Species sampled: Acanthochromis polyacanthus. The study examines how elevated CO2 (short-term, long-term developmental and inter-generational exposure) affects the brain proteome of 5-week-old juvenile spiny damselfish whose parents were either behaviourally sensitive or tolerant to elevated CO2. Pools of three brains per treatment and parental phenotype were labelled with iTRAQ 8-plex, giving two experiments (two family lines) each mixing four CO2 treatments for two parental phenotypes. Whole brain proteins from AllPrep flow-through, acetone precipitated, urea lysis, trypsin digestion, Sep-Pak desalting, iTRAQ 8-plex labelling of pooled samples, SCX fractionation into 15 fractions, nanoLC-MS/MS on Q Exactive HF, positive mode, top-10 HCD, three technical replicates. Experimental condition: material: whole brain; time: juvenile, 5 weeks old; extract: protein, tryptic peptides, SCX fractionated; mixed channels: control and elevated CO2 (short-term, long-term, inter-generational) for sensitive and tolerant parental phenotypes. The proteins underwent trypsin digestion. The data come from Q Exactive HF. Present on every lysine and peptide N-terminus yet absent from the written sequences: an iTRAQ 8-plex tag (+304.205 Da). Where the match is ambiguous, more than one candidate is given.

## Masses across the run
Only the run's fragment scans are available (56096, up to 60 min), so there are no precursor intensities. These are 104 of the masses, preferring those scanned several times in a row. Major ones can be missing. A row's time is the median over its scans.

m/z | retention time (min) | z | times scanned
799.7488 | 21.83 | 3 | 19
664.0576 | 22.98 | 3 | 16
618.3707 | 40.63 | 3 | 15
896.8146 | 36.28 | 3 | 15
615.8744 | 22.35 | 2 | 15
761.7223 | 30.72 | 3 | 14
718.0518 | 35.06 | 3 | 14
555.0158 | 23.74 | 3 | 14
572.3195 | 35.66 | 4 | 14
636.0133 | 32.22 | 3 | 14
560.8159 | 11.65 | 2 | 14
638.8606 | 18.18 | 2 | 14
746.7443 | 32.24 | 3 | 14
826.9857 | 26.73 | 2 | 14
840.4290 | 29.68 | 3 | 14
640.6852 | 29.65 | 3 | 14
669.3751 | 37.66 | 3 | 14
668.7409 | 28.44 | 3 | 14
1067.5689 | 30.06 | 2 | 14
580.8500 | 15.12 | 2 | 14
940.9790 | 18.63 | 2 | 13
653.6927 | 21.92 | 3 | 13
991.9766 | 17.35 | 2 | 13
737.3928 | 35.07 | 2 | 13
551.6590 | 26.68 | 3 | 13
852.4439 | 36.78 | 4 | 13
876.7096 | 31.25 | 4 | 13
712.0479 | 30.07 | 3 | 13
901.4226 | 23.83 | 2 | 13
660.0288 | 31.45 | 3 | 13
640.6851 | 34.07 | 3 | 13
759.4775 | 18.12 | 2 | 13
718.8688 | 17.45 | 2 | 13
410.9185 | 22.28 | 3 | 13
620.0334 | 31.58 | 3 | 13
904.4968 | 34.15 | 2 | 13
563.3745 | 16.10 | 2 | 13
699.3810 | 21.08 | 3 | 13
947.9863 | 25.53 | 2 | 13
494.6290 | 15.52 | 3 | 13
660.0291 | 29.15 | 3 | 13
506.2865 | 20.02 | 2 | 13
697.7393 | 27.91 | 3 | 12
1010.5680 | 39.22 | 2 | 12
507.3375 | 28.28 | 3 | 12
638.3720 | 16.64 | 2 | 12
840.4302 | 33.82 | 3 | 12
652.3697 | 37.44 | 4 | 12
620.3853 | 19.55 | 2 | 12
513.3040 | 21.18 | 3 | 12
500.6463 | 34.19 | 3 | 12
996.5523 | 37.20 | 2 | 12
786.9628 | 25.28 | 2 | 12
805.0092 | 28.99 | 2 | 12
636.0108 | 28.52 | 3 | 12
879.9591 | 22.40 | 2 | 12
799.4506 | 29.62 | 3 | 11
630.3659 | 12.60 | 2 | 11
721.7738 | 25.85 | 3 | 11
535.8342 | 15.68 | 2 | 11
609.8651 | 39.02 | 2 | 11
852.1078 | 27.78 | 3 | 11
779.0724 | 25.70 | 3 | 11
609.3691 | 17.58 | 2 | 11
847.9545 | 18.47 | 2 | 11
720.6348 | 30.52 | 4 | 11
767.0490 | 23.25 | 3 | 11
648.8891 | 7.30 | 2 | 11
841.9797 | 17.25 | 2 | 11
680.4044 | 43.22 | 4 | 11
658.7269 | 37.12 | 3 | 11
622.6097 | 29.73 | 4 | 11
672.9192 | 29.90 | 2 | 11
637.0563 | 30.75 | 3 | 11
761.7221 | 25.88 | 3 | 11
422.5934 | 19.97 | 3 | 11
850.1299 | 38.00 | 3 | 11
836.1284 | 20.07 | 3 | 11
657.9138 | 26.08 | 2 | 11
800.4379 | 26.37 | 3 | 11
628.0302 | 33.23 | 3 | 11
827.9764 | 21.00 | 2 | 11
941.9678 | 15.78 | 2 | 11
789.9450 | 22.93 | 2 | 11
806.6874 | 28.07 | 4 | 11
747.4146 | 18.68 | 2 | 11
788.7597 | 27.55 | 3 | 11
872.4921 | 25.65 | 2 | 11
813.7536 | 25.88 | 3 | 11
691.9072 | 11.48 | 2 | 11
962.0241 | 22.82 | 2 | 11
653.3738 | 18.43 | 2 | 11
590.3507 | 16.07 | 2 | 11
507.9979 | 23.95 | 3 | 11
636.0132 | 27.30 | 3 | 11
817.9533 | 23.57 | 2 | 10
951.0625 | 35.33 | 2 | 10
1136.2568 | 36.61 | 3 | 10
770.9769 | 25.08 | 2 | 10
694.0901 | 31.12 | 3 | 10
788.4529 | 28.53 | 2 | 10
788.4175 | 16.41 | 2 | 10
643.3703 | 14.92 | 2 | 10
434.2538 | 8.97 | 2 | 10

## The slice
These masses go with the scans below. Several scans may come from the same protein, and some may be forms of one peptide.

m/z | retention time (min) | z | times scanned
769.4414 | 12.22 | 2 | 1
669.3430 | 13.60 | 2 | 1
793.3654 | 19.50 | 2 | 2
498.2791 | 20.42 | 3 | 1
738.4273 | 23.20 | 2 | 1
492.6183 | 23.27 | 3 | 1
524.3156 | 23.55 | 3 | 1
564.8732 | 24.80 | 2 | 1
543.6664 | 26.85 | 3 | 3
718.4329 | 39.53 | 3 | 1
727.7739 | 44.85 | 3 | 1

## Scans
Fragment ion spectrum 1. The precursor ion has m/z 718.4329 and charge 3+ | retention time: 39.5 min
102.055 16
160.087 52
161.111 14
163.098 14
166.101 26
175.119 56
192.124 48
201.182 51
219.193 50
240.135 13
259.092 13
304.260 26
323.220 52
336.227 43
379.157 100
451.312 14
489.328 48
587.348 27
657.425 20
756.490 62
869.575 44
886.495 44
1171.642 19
Rank 1: LAPAVLLN(+0.98)GLAEVPITTR
Confidence: 0.90
Protein: Anion exchange protein (A0A3Q1HSY5)
Ions assigned: 102.06: immonium E | 175.12: y1 | 240.14: internal-APA | 489.33: b2 | 587.35: y5 | 657.43: b4 | 756.49: b5 | 869.58: b6 | 886.50: y8 | 1171.64: y11

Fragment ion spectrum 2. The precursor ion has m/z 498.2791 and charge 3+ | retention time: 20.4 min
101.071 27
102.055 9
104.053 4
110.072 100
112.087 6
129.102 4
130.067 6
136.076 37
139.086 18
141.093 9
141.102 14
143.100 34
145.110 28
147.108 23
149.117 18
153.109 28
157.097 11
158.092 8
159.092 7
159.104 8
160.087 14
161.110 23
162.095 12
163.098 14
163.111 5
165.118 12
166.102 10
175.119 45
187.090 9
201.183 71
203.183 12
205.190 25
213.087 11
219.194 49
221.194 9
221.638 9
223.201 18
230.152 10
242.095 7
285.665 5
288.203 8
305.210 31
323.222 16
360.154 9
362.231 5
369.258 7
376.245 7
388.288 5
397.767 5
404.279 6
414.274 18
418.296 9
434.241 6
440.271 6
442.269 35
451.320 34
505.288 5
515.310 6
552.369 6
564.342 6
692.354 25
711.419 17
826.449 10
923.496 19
Rank 1: HQPDFIYLR
Confidence: 0.99
Protein: Anion exchange protein (A0A3Q1HSY5)
Ions assigned: 101.07: immonium Q | 110.07: immonium H | 112.09: immonium R-NH3 | 136.08: immonium Y | 158.09: y1-NH3 | 175.12: y1 | 221.64: b1^2 | 285.67: b2^2 | 288.20: y2 | 305.21: intact tag | 360.15: internal-PDF | 414.27: a1 | 434.24: y3-NH3 | 442.27: b1 | 564.34: y4 | 711.42: y5 | 826.45: y6 | 923.50: y7

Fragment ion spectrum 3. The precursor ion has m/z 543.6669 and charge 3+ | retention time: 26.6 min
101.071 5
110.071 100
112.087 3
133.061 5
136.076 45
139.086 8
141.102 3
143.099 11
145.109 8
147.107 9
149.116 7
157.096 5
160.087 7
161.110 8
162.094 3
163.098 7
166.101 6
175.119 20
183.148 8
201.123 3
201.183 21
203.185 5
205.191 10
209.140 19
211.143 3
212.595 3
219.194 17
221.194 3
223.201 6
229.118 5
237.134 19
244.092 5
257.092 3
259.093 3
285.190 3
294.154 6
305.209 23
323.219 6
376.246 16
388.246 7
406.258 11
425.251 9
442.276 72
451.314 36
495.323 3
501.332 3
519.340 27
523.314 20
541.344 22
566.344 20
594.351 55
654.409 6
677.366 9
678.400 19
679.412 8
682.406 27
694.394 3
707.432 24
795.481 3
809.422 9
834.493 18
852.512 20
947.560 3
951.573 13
Rank 1: TLYIGVHVPLGR
Confidence: 0.90
Protein: Anion exchange protein (A0A3Q1HSY5)
Ions assigned: 110.07: immonium H | 112.09: immonium R-NH3 | 136.08: immonium Y | 157.10: internal-GV | 175.12: y1 | 183.15: internal-PL-CO | 209.14: internal-VH-CO | 211.14: internal-PL | 237.13: internal-VH | 294.15: internal-GVH | 305.21: intact tag | 406.26: b1 | 425.25: y4-NH3 | 442.28: y4 | 501.33: b2-H2O | 519.34: b2 | 541.34: y5 | 594.35: b8^2 | 654.41: a3 | 678.40: y6 | 682.41: b3 | 795.48: b4 | 834.49: y8 | 852.51: b5 | 947.56: y9 | 951.57: b6

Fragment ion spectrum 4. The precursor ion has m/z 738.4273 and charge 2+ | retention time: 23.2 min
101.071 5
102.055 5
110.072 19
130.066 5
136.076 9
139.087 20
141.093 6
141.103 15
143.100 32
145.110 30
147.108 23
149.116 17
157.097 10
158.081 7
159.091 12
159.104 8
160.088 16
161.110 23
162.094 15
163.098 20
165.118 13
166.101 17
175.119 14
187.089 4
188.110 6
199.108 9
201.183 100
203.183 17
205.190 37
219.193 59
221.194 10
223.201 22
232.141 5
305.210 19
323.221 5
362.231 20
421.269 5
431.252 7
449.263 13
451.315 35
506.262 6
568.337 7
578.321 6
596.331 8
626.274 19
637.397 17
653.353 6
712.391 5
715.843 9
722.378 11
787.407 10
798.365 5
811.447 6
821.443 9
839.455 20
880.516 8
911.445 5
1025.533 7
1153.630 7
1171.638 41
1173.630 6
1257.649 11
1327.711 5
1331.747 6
Rank 1: GSFGSVWK
Confidence: 0.99
Protein: Anion exchange protein (A0A3Q1HSY5)
Ions assigned: 159.09: immonium W | 305.21: intact tag | 362.23: b1 | 421.27: a2 | 431.25: b2-H2O | 449.26: b2 | 451.32: y1 | 568.34: a3 | 578.32: b3-H2O | 596.33: b3 | 637.40: y2 | 653.35: b4 | 722.38: b5-H2O | 821.44: b6-H2O | 839.46: b6 | 880.52: y5 | 1025.53: b7

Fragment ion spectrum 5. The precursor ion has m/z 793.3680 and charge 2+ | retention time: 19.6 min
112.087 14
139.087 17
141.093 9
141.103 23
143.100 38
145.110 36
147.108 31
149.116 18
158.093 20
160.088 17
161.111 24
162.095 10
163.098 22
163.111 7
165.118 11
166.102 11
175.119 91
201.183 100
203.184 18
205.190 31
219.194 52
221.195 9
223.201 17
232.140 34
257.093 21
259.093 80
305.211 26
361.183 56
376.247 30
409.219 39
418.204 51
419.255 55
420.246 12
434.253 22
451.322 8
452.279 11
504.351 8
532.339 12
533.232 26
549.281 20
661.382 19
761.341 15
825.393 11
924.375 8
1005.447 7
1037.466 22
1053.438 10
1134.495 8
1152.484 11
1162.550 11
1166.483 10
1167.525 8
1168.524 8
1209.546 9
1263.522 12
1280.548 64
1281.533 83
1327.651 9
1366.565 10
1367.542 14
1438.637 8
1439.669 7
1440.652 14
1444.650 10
Rank 1: FEEDVEDGGER
Confidence: 0.90
Protein: Anion exchange protein (A0A3Q1HSY5)
Ions assigned: 112.09: immonium R-NH3 | 158.09: y1-NH3 | 175.12: y1 | 305.21: intact tag | 361.18: y3 | 418.20: y4 | 452.28: b1 | 533.23: y5 | 761.34: y7 | 825.39: b4 | 1168.52: b7

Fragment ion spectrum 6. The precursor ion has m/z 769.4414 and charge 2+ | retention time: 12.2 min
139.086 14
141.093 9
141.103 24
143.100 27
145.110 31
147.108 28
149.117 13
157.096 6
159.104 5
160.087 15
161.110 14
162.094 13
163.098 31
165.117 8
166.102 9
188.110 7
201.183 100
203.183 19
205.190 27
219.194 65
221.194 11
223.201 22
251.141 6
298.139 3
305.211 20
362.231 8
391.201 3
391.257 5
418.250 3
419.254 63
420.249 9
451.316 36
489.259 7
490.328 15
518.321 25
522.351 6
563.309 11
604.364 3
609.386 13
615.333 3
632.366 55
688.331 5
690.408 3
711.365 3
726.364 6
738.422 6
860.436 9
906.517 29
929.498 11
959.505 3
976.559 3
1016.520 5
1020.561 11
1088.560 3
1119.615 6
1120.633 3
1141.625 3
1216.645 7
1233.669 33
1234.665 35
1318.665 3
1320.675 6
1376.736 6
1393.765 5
Rank 1: NVNPAESAK
Confidence: 0.99
Protein: Anion exchange protein (A0A3Q1HSY5)
Ions assigned: 298.14: internal-PAE | 305.21: intact tag | 391.26: a1 | 419.25: b1 | 451.32: y1 | 490.33: a2 | 518.32: b2 | 522.35: y2 | 604.36: a3 | 609.39: y3 | 615.33: b3-NH3 | 632.37: b3 | 738.42: y4 | 906.52: y6 | 929.50: b6 | 1016.52: b7 | 1020.56: y7 | 1119.62: y8
Probable co-eluting peptide: GGGSPAEVEK, charge 2, m/z 769.93; its peaks: 563.31: b4 | 860.44: b7 | 959.51: b8 | 976.56: y6

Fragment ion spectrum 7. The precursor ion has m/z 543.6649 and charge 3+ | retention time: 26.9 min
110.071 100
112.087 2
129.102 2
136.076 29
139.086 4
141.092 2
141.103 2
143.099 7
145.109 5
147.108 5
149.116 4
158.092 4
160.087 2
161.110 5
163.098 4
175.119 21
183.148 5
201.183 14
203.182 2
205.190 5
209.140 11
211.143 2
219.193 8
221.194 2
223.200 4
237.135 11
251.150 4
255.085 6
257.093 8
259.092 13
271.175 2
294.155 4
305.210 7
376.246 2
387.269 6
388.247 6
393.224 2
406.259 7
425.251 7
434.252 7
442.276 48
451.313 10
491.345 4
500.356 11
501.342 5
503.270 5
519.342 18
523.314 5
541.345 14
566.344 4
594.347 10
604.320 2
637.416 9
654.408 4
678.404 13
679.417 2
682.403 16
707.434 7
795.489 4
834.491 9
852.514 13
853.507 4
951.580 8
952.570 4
The same precursor as scan 3 and at about the same time. The peaks in common include that scan's b4, b5, b6, y1, y4, y5, y6 and y8.
Rank 1: TLYIGVHVPLGR
Confidence: 0.99
Protein: Anion exchange protein (A0A3Q1HSY5)
Ions assigned: 110.07: immonium H | 112.09: immonium R-NH3 | 136.08: immonium Y | 158.09: y1-NH3 | 175.12: y1 | 183.15: internal-PL-CO | 209.14: internal-VH-CO | 211.14: internal-PL | 237.14: internal-VH | 271.18: y5^2 | 294.16: internal-GVH | 305.21: intact tag | 393.22: internal-GVHV | 406.26: b1 | 425.25: y4-NH3 | 442.28: y4 | 491.35: a2 | 519.34: b2 | 541.35: y5 | 654.41: a3 | 678.40: y6 | 682.40: b3 | 795.49: b4 | 834.49: y8 | 852.51: b5 | 951.58: b6

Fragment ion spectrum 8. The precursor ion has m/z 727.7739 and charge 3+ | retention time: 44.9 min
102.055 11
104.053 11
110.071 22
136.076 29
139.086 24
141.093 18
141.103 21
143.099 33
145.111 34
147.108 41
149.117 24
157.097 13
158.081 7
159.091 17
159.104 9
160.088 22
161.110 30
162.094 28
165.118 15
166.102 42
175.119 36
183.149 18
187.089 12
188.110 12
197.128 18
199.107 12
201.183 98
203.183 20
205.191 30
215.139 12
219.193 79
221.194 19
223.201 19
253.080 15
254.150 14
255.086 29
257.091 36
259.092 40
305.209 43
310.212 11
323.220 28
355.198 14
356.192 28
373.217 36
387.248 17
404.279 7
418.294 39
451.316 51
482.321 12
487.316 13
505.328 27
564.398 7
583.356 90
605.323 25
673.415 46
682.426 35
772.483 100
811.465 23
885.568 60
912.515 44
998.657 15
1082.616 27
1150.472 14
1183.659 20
Rank 1: LSPAVLLTGLTEVPIPTR
Confidence: 0.99
Protein: a variant or close relative of Anion exchange protein (A0A3Q1HSY5)
Ions assigned: 102.06: immonium E | 175.12: y1 | 305.21: intact tag | 310.21: internal-VPI | 355.20: internal-SPAV | 356.19: y3-NH3 | 373.22: y3 | 418.29: b1 | 487.32: b2-H2O | 505.33: b2 | 583.36: y5 | 673.42: b4 | 682.43: y6 | 772.48: b5 | 811.47: y7 | 885.57: b6 | 912.52: y8 | 998.66: b7 | 1082.62: y10 | 1183.66: y11

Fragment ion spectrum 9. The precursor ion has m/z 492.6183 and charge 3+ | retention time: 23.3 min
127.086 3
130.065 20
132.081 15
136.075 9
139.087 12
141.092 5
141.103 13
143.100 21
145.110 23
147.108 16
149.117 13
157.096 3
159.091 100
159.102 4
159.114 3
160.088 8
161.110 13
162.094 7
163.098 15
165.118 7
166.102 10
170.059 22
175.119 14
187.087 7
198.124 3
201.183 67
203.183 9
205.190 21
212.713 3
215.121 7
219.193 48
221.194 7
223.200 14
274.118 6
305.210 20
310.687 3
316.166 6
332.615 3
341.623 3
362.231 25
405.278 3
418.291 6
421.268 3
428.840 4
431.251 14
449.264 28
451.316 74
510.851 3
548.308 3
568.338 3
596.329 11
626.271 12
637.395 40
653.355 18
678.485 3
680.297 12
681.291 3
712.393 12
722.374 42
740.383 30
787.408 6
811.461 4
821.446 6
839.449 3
Same neutral mass as scan 4, in a different charge state and at about the same time. Shared peaks include scan 4's b1, b2, b3, b4, b6, y1 and y2.
Rank 1: GSFGSVWK
Confidence: 0.99
Protein: Anion exchange protein (A0A3Q1HSY5)
Ions assigned: 159.09: immonium W | 305.21: intact tag | 310.69: y2-NH3^2 | 362.23: b1 | 421.27: a2 | 431.25: b2-H2O | 449.26: b2 | 451.32: y1 | 568.34: a3 | 596.33: b3 | 637.40: y2 | 653.36: b4 | 712.39: a5 | 722.37: b5-H2O | 740.38: b5 | 811.46: a6 | 821.45: b6-H2O | 839.45: b6

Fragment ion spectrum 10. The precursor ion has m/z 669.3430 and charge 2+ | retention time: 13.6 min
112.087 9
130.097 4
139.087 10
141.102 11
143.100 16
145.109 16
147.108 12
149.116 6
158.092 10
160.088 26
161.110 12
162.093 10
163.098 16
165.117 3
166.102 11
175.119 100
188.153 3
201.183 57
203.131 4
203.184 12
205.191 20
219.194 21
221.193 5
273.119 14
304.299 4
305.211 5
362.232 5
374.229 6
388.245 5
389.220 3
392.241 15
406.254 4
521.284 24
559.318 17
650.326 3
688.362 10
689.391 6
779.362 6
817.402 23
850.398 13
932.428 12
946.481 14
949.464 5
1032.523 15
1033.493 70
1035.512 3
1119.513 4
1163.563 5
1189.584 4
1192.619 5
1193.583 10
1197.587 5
Rank 1: TDEEAVVDR
Confidence: 0.99
Protein: Anion exchange protein (A0A3Q1HSY5)
Ions assigned: 112.09: immonium R-NH3 | 158.09: y1-NH3 | 175.12: y1 | 273.12: y2-NH3 | 305.21: intact tag | 389.22: y3 | 406.25: b1 | 521.28: b2 | 559.32: y5 | 650.33: b3 | 688.36: y6 | 779.36: b4 | 817.40: y7 | 850.40: b5 | 932.43: y8 | 949.46: b6 | 1163.56: b8

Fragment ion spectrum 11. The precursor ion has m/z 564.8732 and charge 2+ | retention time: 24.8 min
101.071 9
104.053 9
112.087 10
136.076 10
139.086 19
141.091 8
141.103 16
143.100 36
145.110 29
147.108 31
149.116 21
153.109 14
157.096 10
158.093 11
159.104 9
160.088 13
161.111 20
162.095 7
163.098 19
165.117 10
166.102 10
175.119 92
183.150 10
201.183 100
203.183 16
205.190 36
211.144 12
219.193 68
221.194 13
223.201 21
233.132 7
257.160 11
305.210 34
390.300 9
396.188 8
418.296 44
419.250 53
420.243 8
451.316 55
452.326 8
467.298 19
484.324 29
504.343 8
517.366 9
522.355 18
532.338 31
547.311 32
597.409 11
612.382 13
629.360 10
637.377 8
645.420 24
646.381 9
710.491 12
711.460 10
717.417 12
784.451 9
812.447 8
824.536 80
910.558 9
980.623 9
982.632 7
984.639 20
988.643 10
Rank 1: NLIPIVR
Confidence: 0.65
Also possible: NILPLVR, 0.20
These differ only by I and L, which have the same mass.
Protein: a variant or close relative of Anion exchange protein (A0A3Q1HSY5)
Ions assigned for the leading candidate: 112.09: immonium R-NH3 | 158.09: y1-NH3 | 175.12: y1 | 257.16: y2-NH3 | 305.21: intact tag | 419.25: b1 | 467.30: y4-NH3 | 484.32: y4 | 504.34: a2 | 532.34: b2 | 597.41: y5 | 645.42: b3 | 710.49: y6

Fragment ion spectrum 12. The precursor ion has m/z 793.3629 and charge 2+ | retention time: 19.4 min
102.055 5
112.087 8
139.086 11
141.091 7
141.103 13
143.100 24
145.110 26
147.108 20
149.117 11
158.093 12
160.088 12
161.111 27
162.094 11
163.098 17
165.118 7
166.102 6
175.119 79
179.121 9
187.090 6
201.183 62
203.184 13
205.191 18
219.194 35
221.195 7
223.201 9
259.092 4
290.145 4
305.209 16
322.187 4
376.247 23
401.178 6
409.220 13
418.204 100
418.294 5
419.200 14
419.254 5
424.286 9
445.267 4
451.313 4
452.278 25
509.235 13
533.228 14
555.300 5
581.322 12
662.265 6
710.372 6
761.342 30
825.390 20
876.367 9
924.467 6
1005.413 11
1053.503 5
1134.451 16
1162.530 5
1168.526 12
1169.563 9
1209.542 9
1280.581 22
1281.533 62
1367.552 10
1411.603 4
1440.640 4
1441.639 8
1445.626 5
The same precursor as scan 5 and at about the same time. Shared peaks include scan 5's b1, b4, b7, y1, y4, y5 and y7.
Rank 1: FEEDVEDGGER
Confidence: 0.99
Protein: Anion exchange protein (A0A3Q1HSY5)
Ions assigned: 102.06: immonium E | 112.09: immonium R-NH3 | 158.09: y1-NH3 | 175.12: y1 | 305.21: intact tag | 401.18: y4-NH3 | 418.20: y4 | 424.29: a1 | 452.28: b1 | 533.23: y5 | 581.32: b2 | 662.27: y6 | 710.37: b3 | 761.34: y7 | 825.39: b4 | 876.37: y8 | 924.47: b5 | 1005.41: y9 | 1053.50: b6 | 1134.45: y10 | 1168.53: b7 | 1411.60: b10

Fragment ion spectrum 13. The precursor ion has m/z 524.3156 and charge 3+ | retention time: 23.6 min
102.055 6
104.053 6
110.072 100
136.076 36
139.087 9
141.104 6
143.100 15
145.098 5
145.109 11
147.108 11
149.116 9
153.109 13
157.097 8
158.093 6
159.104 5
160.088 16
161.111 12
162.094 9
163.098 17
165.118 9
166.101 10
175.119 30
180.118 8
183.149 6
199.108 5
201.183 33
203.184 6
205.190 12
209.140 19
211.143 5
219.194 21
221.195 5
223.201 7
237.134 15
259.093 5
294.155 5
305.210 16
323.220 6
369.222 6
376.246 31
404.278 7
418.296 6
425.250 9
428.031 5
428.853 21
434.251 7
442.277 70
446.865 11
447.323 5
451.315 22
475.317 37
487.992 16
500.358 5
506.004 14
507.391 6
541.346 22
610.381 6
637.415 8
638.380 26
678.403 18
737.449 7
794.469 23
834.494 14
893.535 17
Rank 1: AVYVGVHVPLGR
Confidence: 0.99
Protein: a variant or close relative of Anion exchange protein (A0A3Q1HSY5)
Ions assigned: 110.07: immonium H | 136.08: immonium Y | 157.10: internal-VG | 158.09: y1-NH3 | 175.12: y1 | 183.15: internal-PL-CO | 209.14: internal-VH-CO | 211.14: internal-PL | 237.13: internal-VH | 294.16: internal-GVH | 305.21: intact tag | 376.25: b1 | 425.25: y4-NH3 | 442.28: y4 | 447.32: a2 | 475.32: b2 | 541.35: y5 | 610.38: a3 | 638.38: b3 | 678.40: y6 | 737.45: b4 | 794.47: b5 | 834.49: y8 | 893.54: b6

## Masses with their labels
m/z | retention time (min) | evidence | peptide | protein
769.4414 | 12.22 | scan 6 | NVNPAESAK | Anion exchange protein (A0A3Q1HSY5)
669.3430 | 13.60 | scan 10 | TDEEAVVDR | Anion exchange protein (A0A3Q1HSY5)
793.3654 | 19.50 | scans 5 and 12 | FEEDVEDGGER | Anion exchange protein (A0A3Q1HSY5)
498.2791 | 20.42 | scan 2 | HQPDFIYLR | Anion exchange protein (A0A3Q1HSY5)
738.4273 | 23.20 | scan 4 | GSFGSVWK | Anion exchange protein (A0A3Q1HSY5)
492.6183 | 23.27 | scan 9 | GSFGSVWK | Anion exchange protein (A0A3Q1HSY5)
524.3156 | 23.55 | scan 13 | AVYVGVHVPLGR | a variant or close relative of Anion exchange protein (A0A3Q1HSY5)
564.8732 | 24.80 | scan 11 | NLIPIVR (I or L uncertain) | a variant or close relative of Anion exchange protein (A0A3Q1HSY5)
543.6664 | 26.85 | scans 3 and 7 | TLYIGVHVPLGR | Anion exchange protein (A0A3Q1HSY5)
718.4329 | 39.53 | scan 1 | LAPAVLLN(+0.98)GLAEVPITTR | Anion exchange protein (A0A3Q1HSY5)
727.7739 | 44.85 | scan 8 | LSPAVLLTGLTEVPIPTR | a variant or close relative of Anion exchange protein (A0A3Q1HSY5)

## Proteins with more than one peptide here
- Scans 1, 2, 3, 4, 5, 6, 7, 8, 9, 10, 11, 12 and 13: 10 peptides of Anion exchange protein (A0A3Q1HSY5) or of its close relatives.